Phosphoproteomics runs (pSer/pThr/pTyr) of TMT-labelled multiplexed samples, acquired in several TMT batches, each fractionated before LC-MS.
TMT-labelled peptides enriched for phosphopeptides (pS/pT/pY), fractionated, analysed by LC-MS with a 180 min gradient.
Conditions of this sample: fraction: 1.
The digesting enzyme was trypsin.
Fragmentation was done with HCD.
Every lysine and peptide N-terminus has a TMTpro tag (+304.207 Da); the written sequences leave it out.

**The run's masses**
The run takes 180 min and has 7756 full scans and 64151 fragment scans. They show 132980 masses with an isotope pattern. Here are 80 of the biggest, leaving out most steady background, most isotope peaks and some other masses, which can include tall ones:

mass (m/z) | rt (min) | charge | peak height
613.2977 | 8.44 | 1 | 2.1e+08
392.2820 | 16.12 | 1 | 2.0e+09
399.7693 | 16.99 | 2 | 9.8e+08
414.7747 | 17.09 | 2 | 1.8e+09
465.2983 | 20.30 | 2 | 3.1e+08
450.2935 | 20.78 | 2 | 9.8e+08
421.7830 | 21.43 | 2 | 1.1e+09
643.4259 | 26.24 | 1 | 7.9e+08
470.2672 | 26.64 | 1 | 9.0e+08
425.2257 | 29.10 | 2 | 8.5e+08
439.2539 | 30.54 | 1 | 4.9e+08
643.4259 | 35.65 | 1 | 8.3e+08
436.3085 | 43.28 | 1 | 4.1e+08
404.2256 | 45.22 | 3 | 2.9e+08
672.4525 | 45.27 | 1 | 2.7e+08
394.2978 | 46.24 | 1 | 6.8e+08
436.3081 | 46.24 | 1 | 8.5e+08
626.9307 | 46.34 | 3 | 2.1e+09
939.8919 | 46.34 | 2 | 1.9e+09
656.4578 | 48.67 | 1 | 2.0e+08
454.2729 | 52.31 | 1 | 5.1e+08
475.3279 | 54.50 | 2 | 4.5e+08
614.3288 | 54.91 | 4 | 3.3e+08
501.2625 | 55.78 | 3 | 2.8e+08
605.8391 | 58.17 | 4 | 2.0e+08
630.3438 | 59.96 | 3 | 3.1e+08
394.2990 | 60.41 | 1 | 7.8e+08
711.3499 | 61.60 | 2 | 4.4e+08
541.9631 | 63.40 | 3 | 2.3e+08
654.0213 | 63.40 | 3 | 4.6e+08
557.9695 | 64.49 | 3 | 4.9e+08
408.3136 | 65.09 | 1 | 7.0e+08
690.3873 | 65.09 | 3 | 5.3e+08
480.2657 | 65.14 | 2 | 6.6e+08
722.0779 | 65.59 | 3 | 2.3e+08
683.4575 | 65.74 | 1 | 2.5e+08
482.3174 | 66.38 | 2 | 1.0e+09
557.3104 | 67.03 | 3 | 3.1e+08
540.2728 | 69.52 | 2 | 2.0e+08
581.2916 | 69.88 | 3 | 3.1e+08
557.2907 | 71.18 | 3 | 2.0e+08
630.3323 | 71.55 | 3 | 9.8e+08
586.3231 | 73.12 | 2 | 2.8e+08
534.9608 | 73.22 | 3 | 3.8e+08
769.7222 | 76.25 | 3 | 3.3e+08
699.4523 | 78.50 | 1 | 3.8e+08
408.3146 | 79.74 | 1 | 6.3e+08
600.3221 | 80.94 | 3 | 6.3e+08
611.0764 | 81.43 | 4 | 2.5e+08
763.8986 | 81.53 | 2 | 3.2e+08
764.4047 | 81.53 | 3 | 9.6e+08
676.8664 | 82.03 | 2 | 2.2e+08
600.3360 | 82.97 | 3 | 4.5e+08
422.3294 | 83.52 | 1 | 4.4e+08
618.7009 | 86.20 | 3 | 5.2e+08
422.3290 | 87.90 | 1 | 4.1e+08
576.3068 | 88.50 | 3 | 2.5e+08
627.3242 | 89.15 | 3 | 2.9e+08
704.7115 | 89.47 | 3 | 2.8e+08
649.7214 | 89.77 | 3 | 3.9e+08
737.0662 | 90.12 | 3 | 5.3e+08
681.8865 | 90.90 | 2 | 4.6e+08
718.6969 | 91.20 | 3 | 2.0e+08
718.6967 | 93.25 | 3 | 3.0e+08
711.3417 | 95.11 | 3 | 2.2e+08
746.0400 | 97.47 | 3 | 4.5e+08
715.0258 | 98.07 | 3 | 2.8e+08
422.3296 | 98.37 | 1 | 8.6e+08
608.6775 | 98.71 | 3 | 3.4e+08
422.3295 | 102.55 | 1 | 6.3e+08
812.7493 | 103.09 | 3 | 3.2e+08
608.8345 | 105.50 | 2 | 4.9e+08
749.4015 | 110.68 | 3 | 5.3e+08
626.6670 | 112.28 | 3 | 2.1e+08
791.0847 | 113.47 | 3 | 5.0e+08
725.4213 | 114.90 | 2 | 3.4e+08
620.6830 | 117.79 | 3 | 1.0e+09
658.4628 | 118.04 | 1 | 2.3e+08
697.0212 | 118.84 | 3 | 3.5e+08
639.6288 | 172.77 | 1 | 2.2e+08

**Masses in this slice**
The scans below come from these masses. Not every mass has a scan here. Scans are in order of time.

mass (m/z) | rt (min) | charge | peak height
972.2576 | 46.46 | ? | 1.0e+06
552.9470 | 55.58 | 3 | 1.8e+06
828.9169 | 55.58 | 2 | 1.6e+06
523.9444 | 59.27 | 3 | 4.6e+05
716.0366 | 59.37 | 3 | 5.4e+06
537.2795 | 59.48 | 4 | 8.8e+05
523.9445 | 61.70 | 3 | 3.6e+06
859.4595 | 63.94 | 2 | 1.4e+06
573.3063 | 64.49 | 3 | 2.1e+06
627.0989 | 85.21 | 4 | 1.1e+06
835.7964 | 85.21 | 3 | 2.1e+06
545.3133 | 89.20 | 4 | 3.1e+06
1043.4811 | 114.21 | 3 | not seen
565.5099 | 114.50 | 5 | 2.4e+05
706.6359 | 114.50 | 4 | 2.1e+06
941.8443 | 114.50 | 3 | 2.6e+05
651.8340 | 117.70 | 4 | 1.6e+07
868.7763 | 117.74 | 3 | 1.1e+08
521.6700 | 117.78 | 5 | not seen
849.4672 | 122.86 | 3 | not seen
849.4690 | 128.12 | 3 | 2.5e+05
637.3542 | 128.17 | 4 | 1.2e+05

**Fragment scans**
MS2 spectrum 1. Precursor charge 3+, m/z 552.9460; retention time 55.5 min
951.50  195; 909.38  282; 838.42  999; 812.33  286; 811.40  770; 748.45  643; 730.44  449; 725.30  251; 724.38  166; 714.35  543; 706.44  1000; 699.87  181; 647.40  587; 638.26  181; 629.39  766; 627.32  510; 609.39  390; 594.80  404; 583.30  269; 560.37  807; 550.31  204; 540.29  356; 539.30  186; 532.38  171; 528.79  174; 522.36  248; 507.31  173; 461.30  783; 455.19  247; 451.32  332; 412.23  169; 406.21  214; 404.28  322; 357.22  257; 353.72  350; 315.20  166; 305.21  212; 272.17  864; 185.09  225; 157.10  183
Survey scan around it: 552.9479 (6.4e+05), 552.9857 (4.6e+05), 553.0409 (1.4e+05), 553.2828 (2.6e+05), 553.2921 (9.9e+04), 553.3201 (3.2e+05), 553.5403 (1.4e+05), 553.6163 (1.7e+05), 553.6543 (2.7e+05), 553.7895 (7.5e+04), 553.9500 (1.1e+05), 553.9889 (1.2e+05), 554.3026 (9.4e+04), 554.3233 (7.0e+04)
Peak identities:
- y2, 272.17
- y6, 638.26
- y7, 725.30
- y8, 812.33
- y9, 909.38
- y9^2+, 455.19
- b1, 404.28
- b2, 461.30
- b3, 560.37
- b4, 647.40
- b5, 748.45
- y4-H3PO4, 412.23
- y6-H3PO4, 540.29
- y7-H3PO4, 627.32
- y8-H3PO4, 714.35
- y9-H3PO4, 811.40
- y9-H3PO4^2+, 406.21
- b4-H2O, 629.39
- b5-H2O, 730.44
- a3, 532.38
- internal GV, 157.10
- internal PS, 185.09
- tag ion, 305.21
Top candidate: VGVSTPSSGAAS(+79.97)PR
Assignment confidence: near certain

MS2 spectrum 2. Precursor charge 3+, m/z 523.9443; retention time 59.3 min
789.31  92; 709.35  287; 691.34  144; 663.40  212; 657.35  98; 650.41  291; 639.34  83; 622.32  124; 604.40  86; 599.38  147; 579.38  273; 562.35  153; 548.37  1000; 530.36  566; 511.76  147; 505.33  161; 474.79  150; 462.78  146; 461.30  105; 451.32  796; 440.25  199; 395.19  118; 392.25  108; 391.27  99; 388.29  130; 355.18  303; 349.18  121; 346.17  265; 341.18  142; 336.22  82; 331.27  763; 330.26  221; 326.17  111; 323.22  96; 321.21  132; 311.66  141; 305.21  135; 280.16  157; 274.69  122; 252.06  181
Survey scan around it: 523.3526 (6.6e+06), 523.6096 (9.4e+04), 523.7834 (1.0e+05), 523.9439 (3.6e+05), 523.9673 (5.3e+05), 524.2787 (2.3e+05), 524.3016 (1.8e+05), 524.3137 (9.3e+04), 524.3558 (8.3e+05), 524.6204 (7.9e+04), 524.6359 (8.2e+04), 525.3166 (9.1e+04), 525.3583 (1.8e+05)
Peak identities:
- y1, 451.32
- y2, 579.38
- y3, 650.41
- b1, 392.25
- y2-NH3, 562.35
- b3-H3PO4, 622.32
- b4-H3PO4, 709.35
- b4-H2O, 789.31
- tag ion, 305.21
Top candidate: SM(+15.99)T(+79.97)SLAQK
Assignment confidence: likely
Close rivals: SM(+15.99)TS(+79.97)LAQK, long shot; S(+79.97)M(+15.99)TSLAQK, long shot
The peaks do not settle the modification site.

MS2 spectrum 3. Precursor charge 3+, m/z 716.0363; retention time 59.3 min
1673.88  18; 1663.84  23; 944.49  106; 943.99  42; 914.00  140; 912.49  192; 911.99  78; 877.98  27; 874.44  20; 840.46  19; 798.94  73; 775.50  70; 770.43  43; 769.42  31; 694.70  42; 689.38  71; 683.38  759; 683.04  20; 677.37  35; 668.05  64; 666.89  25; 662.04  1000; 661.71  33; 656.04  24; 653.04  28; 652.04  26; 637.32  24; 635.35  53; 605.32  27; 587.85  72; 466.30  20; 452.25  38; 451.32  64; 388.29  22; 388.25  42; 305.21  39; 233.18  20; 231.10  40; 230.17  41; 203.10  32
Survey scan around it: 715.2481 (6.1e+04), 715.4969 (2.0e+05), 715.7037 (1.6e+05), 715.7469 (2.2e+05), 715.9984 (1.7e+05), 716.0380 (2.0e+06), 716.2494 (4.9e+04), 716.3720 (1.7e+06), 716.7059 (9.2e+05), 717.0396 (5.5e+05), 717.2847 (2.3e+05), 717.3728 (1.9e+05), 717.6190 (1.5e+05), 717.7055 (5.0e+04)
Peak identities:
- y1, 451.32
- y4, 775.50
- y4^2+, 388.25
- y5^2+, 466.30
- y8^2+, 587.85
- b1, 452.25
- y13-H3PO4^2+, 770.43
- y14-H3PO4^2+, 798.94
- b7-H3PO4, 874.44
- b11-H3PO4^2+, 637.32
- p-H3PO4^3+, 683.38
- p-CH4SO^3+, 694.70
- tag ion, 305.21
Top candidate: M(+15.99)GPGAAS(+79.97)GGERPNLK
Assignment confidence: very likely

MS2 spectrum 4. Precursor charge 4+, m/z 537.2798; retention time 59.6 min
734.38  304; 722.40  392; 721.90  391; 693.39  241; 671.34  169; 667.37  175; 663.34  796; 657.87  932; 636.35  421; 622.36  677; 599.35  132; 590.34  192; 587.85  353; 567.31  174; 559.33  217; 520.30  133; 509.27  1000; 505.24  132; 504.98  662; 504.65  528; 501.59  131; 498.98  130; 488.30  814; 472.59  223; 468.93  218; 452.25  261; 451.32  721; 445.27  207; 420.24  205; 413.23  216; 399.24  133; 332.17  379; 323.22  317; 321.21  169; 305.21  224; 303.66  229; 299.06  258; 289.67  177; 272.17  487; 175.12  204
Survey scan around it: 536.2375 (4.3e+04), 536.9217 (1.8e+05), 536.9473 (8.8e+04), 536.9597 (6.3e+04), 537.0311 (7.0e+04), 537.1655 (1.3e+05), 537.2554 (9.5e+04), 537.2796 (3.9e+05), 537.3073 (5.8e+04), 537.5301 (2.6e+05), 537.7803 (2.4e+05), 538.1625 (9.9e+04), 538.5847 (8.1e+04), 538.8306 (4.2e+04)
Same neutral mass as scan 3, in a different charge state and at about the same time. The peaks in common include that scan's b1, y1 and y8^2+.
Peak identities:
- y1, 451.32
- y7^2+, 559.33
- y8^2+, 587.85
- y9^2+, 671.34
- b1, 452.25
- b2, 509.27
- b4, 663.34
- b5, 734.38
- y9-H3PO4^2+, 622.36
- y10-H3PO4^2+, 657.87
- y11-H3PO4^2+, 693.39
- y12-H3PO4^2+, 721.90
- b2-CH4SO, 445.27
- b4-CH4SO, 599.35
- tag ion, 305.21
- y12-H3PO4^2+ isotope, 722.40
Top candidate: M(+15.99)GPGAAS(+79.97)GGERPNLK
Assignment confidence: near certain

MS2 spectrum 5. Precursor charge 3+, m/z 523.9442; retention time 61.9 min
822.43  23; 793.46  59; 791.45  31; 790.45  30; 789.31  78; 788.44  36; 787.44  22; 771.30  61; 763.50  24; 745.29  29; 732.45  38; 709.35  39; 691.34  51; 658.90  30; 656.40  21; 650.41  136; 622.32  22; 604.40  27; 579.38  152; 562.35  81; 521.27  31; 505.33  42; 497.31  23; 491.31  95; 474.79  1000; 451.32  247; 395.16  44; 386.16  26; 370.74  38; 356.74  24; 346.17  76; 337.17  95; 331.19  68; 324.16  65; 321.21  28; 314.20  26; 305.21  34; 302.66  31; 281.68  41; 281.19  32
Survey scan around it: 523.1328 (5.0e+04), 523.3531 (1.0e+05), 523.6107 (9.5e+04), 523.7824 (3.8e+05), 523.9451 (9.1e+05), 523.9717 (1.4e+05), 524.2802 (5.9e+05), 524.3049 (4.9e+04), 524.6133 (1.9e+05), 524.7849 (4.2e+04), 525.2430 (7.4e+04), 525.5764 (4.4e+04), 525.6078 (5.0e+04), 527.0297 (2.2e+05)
Peak identities:
- y1, 451.32
- y2, 579.38
- y3, 650.41
- y4, 763.50
- y2-NH3, 562.35
- y2-NH3^2+, 281.68
- b2-H3PO4, 521.27
- b3-H3PO4, 622.32
- b4-H3PO4, 709.35
- b4-H2O, 789.31
- b5-H3PO4, 822.43
- tag ion, 305.21
Top candidate: S(+79.97)M(+15.99)TSLAQK
Assignment confidence: likely
Close rivals: SM(+15.99)TS(+79.97)LAQK, long shot; SM(+15.99)T(+79.97)SLAQK, long shot
The peaks do not settle the modification site.

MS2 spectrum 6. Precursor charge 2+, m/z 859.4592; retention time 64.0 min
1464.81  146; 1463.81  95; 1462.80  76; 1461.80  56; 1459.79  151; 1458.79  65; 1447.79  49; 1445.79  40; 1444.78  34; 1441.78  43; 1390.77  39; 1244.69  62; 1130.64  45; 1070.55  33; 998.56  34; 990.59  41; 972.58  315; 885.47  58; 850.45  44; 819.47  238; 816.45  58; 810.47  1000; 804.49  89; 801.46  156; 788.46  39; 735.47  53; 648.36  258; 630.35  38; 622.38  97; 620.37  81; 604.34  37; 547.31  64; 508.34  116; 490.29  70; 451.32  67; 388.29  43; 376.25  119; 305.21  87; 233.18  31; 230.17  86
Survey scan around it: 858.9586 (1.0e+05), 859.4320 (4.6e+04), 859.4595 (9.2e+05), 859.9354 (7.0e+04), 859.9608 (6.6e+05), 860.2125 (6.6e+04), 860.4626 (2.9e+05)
Peak identities:
- y1, 451.32
- y2, 508.34
- y3, 622.38
- y4, 735.47
- y7, 1070.55
- b1, 376.25
- b2, 490.29
- b3, 547.31
- b4, 648.36
- b6, 816.45
- y5-H3PO4, 804.49
- y7-H3PO4, 972.58
- y9-H3PO4, 1130.64
- y10-H3PO4, 1244.69
- b4-H2O, 630.35
- b7-H3PO4, 885.47
- b8-H3PO4, 998.56
- a4, 620.37
- a6, 788.46
- p-H3PO4^2+, 810.47
- p-H2O^2+, 850.45
- tag ion, 305.21
Top candidate: ANGTPAS(+79.97)LNGK
Assignment confidence: near certain

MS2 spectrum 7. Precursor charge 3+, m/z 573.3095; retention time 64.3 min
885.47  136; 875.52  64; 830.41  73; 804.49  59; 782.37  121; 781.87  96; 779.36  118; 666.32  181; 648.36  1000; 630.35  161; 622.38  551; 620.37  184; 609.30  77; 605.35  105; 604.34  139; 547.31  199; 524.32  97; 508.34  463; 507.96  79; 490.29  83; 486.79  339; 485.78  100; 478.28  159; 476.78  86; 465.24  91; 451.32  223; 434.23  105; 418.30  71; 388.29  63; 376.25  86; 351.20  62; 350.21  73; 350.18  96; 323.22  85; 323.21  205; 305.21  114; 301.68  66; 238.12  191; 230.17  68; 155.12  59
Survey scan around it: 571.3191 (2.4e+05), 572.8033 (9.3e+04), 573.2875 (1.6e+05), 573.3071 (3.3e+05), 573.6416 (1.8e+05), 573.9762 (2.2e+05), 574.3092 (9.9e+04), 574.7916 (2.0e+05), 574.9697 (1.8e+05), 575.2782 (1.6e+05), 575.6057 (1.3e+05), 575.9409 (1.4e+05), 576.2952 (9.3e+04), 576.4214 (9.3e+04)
Same neutral mass as scan 6, in a different charge state and at about the same time. Recurring here: scan 6's b1, b2, b3, b4, y1, y2 and y3.
Peak identities:
- y1, 451.32
- y2, 508.34
- y3, 622.38
- b1, 376.25
- b2, 490.29
- b3, 547.31
- b4, 648.36
- y3-NH3, 605.35
- y5-H3PO4, 804.49
- y6-H3PO4, 875.52
- y7-H3PO4^2+, 486.79
- b4-H2O, 630.35
- b7-H3PO4, 885.47
- a4, 620.37
- tag ion, 305.21
Top candidate: ANGTPAS(+79.97)LNGK
Assignment confidence: near certain

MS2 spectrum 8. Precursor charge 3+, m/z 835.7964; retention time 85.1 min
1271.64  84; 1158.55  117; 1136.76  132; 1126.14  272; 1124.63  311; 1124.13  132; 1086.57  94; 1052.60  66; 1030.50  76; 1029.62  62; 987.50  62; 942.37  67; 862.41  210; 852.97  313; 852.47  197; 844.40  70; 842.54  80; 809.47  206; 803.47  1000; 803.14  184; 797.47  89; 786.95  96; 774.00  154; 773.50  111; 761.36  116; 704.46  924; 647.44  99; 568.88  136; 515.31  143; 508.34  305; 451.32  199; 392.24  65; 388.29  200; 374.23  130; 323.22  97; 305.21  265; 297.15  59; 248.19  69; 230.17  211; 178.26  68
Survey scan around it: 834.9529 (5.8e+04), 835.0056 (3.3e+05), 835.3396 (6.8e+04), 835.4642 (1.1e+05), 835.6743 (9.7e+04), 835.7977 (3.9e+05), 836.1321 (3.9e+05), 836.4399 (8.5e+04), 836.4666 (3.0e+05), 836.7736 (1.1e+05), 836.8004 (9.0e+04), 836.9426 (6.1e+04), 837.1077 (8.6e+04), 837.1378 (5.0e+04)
Peak identities:
- y1, 451.32
- y2, 508.34
- y4, 704.46
- y5, 1136.76
- y5^2+, 568.88
- y9^2+, 773.50
- b4-H3PO4, 761.36
- b5-H3PO4, 862.41
- b5-H2O, 942.37
- b7-H3PO4, 1030.50
- b8-H3PO4, 1158.55
- b9-H3PO4, 1271.64
- b10-H3PO4^2+, 852.47
- p-H3PO4^3+, 803.14
- internal PAQ, 297.15
- internal PAQIK, 842.54
- tag ion, 305.21
- y9^2+ isotope, 774.00
- b10-H3PO4^2+ isotope, 852.97
Top candidate: S(+79.97)EEETPAQIKPVGK
Assignment confidence: very likely
Close rivals: SEEET(+79.97)PAQIKPVGK, long shot
The peaks do not settle the modification site.

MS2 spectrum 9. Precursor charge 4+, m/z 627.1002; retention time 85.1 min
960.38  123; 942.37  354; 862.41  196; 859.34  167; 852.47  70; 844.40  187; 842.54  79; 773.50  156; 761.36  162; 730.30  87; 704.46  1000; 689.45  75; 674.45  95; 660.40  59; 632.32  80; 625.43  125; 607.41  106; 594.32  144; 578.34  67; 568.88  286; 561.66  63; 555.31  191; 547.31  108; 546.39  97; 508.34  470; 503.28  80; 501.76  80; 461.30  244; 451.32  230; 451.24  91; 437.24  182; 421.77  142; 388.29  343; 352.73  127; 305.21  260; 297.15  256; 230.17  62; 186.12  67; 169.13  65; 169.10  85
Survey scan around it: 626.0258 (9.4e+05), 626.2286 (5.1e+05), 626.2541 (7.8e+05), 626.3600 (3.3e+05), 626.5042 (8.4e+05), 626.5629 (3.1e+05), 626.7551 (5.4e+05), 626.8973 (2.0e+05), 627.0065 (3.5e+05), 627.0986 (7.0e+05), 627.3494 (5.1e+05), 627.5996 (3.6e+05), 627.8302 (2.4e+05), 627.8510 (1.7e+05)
The same neutral mass as scan 8, in a different charge state and at about the same time. The peaks in common include that scan's y1, y2, y4, y5^2+ and y9^2+.
Peak identities:
- y1, 451.32
- y2, 508.34
- y3, 607.41
- y4, 704.46
- y4^2+, 352.73
- y5^2+, 568.88
- y6^2+, 625.43
- y7^2+, 689.45
- y9^2+, 773.50
- b3, 730.30
- b4, 859.34
- b5, 960.38
- b2-H3PO4, 503.28
- b3-H3PO4, 632.32
- b4-H3PO4, 761.36
- b5-H3PO4, 862.41
- b5-H2O, 942.37
- b10-H3PO4^2+, 852.47
- internal PA, 169.10
- internal PAQ, 297.15
- internal IK, 546.39
- internal QIK, 674.45
- internal PAQIK, 842.54
- tag ion, 305.21
Top candidate: S(+79.97)EEETPAQIKPVGK
Assignment confidence: near certain

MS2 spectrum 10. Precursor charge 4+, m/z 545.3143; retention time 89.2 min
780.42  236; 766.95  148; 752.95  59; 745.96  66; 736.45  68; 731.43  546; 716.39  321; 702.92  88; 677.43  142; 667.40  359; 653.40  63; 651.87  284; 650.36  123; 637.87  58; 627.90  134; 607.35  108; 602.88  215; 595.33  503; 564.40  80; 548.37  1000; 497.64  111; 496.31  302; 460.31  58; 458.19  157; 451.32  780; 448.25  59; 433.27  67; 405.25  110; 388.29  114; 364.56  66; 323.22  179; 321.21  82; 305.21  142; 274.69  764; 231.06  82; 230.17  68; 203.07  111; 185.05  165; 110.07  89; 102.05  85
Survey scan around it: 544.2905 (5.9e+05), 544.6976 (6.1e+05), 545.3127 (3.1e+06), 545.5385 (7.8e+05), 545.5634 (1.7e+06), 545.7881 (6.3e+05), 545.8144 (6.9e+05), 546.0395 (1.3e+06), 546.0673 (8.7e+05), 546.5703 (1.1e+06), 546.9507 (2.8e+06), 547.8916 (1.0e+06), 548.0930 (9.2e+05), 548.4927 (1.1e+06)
Peak identities:
- y1, 451.32
- y2, 548.37
- y2^2+, 274.69
- b5^2+, 595.33
- b6^2+, 651.87
- b7^2+, 716.39
- b9^2+, 780.42
- b3-H3PO4^2+, 460.31
- b6-H3PO4^2+, 602.88
- b7-H3PO4^2+, 667.40
- b8-H3PO4^2+, 702.92
- b9-H3PO4^2+, 731.43
- b10-H3PO4^2+, 766.95
- Imm-E, 102.05
- tag ion, 305.21
Top candidate: KLS(+79.97)GDLEAGAPK
Assignment confidence: very likely

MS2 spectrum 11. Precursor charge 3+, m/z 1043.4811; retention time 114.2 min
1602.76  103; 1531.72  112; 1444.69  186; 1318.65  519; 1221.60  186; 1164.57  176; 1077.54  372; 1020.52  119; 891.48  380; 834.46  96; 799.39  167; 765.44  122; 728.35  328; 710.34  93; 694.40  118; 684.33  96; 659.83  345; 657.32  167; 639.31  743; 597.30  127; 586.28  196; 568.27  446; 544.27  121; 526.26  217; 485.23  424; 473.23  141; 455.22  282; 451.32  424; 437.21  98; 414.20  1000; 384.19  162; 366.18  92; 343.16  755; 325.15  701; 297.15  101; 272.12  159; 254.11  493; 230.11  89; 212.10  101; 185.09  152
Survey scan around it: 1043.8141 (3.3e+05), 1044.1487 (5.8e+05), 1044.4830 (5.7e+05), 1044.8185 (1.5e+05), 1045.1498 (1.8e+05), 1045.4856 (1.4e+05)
Peak identities:
- y1, 451.32
- b8, 1164.57
- b9, 1221.60
Top candidate: M(+15.99)PMGAAERGAGPQSS(+79.97)AAPWAGS(+79.97)EK
Assignment confidence: long shot
Close rivals: MPM(+15.99)GAAERGAGPQS(+79.97)SAAPWAGS(+79.97)EK, long shot; M(+15.99)PMGAAERGAGPQS(+79.97)SAAPWAGS(+79.97)EK, long shot
The peaks do not settle the modification site.

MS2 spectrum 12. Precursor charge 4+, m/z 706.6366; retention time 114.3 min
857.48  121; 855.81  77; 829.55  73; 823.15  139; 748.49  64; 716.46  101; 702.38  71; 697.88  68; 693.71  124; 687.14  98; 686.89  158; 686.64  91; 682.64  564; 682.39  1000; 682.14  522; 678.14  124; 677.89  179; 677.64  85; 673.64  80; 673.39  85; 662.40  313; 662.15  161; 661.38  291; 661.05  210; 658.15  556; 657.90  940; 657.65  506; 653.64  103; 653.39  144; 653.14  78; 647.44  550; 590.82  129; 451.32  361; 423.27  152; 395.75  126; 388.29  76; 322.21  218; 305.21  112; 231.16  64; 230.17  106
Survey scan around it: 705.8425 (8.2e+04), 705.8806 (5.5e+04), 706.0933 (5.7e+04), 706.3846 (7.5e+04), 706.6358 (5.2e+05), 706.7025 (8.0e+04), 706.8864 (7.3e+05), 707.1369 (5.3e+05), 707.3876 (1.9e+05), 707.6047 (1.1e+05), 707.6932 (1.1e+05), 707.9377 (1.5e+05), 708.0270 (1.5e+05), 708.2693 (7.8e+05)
Peak identities:
- y1, 451.32
- y3, 647.44
- b1^2+, 231.16
- y4-H3PO4, 716.46
- y5-H3PO4, 829.55
- b3-H3PO4^2+, 322.21
- b4-H3PO4^2+, 395.75
- b8-H3PO4^2+, 590.82
- p-H3PO4^4+, 682.14
- p-NH3^4+, 702.38
- tag ion, 305.21
- p-H3PO4^4+ isotope, 682.39
- p-H3PO4^4+ 2nd isotope, 682.64
Top candidate: RIS(+79.97)FSTSDVSKLS(+79.97)PVK
Assignment confidence: very likely

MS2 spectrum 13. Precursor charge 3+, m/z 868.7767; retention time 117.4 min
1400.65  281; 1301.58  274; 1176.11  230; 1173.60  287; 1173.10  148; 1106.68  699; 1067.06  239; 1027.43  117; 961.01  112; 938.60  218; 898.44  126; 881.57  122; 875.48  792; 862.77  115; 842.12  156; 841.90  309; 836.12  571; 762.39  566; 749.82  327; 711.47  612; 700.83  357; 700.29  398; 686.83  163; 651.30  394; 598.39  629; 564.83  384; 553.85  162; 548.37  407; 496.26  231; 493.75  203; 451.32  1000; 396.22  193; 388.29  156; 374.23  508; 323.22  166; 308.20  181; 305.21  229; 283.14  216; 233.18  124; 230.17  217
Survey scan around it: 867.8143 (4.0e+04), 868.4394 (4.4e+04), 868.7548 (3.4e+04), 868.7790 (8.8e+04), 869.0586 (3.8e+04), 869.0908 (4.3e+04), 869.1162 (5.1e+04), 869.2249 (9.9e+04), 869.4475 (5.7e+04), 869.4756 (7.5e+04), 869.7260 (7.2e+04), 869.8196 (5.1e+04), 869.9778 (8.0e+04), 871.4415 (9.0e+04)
Peak identities:
- y1, 451.32
- y2, 598.39
- y3, 711.47
- y5, 881.57
- y6, 938.60
- y8, 1106.68
- y8^2+, 553.85
- y15^2+, 961.01
- y17^2+, 1067.06
- b9^2+, 700.29
- b10^2+, 749.82
- b6-H3PO4^2+, 493.75
- b9-H3PO4, 1301.58
- b9-H3PO4^2+, 651.30
- b10-H3PO4, 1400.65
- b10-H3PO4^2+, 700.83
- b14-H3PO4^2+, 841.90
- b15-H3PO4^2+, 898.44
- p-H3PO4^3+, 836.12
- p-H2O^3+, 862.77
- internal PAGG, 283.14
- internal PAGGI, 396.22
- tag ion, 305.21
Top candidate: S(+79.97)PDREDGEEVPAGGILFK
Assignment confidence: near certain

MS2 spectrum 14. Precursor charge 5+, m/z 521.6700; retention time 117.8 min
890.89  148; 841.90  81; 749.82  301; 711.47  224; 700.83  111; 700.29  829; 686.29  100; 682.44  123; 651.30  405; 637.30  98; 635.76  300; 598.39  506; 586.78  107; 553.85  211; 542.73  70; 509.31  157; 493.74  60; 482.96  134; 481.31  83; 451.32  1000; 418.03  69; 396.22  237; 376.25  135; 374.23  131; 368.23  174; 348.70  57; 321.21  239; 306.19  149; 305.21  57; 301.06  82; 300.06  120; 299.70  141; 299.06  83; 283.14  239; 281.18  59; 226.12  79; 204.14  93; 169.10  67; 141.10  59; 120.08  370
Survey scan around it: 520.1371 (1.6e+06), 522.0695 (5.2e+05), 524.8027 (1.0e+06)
Same neutral mass as scan 13, at another charge and at about the same time. Recurring here: that scan's b9^2+, b10^2+, y1, y2, y3 and y8^2+.
Peak identities:
- y1, 451.32
- y2, 598.39
- y2^2+, 299.70
- y3, 711.47
- y8^2+, 553.85
- b6^2+, 542.73
- b8^2+, 635.76
- b9^2+, 700.29
- b10^2+, 749.82
- b14^2+, 890.89
- b6-H3PO4^2+, 493.74
- b8-H3PO4^2+, 586.78
- b9-H3PO4^2+, 651.30
- b10-H3PO4^2+, 700.83
- b14-H3PO4^2+, 841.90
- internal PA-CO, 141.10
- internal PA, 169.10
- internal PAG, 226.12
- internal PAGG, 283.14
- internal PAGGI, 396.22
- internal PAGGIL, 509.31
- Imm-F, 120.08
- tag ion, 305.21
Top candidate: S(+79.97)PDREDGEEVPAGGILFK
Assignment confidence: very likely

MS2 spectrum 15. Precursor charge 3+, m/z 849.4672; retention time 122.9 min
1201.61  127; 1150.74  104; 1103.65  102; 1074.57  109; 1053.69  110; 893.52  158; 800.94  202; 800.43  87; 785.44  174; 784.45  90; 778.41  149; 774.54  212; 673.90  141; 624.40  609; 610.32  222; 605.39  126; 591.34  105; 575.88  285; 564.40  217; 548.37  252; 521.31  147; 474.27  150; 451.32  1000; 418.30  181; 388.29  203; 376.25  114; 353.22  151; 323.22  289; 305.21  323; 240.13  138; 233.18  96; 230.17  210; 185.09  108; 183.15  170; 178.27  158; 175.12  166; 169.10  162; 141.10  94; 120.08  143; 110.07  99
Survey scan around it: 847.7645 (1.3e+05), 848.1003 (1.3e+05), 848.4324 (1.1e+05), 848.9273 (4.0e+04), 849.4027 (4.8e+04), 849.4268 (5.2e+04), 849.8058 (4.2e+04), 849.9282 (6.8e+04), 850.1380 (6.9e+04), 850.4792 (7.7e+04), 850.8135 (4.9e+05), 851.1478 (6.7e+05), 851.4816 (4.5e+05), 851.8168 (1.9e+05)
Peak identities:
- y1, 451.32
- y2, 564.40
- y4, 774.54
- b3, 610.32
- b5, 778.41
- b10, 1201.61
- y7-H3PO4, 1053.69
- y8-H3PO4, 1150.74
- y8-H3PO4^2+, 575.88
- y9-H3PO4^2+, 624.40
- b6-CH4SO, 785.44
- internal PA-CO, 141.10
- internal PA, 169.10
- internal SP, 185.09
- internal PAA, 240.13
- tag ion, 305.21
Top candidate: M(+15.99)ASPAAPSPAPPPIS(+79.97)PIIK
Assignment confidence: very likely

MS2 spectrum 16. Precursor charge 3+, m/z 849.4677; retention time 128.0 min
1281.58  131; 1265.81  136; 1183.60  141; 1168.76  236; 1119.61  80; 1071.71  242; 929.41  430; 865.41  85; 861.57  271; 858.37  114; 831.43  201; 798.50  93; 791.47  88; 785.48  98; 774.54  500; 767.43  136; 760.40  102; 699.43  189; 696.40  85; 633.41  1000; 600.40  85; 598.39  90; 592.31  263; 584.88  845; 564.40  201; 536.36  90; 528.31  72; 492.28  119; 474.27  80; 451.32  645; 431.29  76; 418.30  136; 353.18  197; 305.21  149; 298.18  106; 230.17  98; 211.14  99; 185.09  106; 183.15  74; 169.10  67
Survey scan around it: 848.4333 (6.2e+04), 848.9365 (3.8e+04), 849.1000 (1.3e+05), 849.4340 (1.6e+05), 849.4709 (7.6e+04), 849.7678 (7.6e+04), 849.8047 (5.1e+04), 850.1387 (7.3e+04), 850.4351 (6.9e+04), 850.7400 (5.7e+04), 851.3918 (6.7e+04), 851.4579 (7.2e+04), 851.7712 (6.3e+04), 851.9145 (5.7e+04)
Same precursor as scan 15, but 5 min later. A modification may sit on another residue here, which would move the fragments between the two sites. Shared peaks include scan 15's y1, y2 and y4.
Peak identities:
- y1, 451.32
- y2, 564.40
- y4, 774.54
- y5, 861.57
- y5^2+, 431.29
- y7, 1071.71
- y7^2+, 536.36
- y8, 1168.76
- y8^2+, 584.88
- y9, 1265.81
- y9^2+, 633.41
- b5, 858.37
- b6, 929.41
- b10, 1281.58
- b3-H3PO4, 592.31
- b5-H3PO4, 760.40
- b6-H3PO4, 831.43
- b6-CH4SO, 865.41
- b10-H3PO4, 1183.60
- internal PA, 169.10
- internal PI-CO, 183.15
- internal PS, 185.09
- internal PI, 211.14
- internal PIS, 298.18
- internal APSP, 353.18
- internal PPPIS, 492.28
- tag ion, 305.21
Top candidate: M(+15.99)AS(+79.97)PAAPSPAPPPISPIIK
Assignment confidence: very likely

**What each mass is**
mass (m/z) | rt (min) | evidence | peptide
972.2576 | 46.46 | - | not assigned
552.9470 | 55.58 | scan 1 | VGVSTPSSGAAS(+79.97)PR
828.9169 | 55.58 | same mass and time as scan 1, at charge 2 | VGVSTPSSGAAS(+79.97)PR
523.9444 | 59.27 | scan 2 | SM(+15.99)T(+79.97)SLAQK (site uncertain)
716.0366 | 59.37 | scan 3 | M(+15.99)GPGAAS(+79.97)GGERPNLK
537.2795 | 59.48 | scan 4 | M(+15.99)GPGAAS(+79.97)GGERPNLK
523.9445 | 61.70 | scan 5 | S(+79.97)M(+15.99)TSLAQK (site uncertain)
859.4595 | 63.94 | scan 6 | ANGTPAS(+79.97)LNGK
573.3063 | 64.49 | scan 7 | ANGTPAS(+79.97)LNGK
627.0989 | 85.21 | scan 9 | S(+79.97)EEETPAQIKPVGK
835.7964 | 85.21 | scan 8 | S(+79.97)EEETPAQIKPVGK (site uncertain)
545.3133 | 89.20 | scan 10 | KLS(+79.97)GDLEAGAPK
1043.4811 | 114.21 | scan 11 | M(+15.99)PMGAAERGAGPQSS(+79.97)AAPWAGS(+79.97)EK (only a guess)
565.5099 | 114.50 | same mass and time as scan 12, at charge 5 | RIS(+79.97)FSTSDVSKLS(+79.97)PVK
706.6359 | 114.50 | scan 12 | RIS(+79.97)FSTSDVSKLS(+79.97)PVK
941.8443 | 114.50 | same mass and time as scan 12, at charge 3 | RIS(+79.97)FSTSDVSKLS(+79.97)PVK
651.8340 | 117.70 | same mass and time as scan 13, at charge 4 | S(+79.97)PDREDGEEVPAGGILFK
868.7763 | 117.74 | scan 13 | S(+79.97)PDREDGEEVPAGGILFK
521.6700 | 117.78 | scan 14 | S(+79.97)PDREDGEEVPAGGILFK
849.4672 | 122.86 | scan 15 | M(+15.99)ASPAAPSPAPPPIS(+79.97)PIIK
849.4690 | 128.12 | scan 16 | M(+15.99)AS(+79.97)PAAPSPAPPPISPIIK
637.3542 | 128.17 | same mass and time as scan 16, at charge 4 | M(+15.99)AS(+79.97)PAAPSPAPPPISPIIK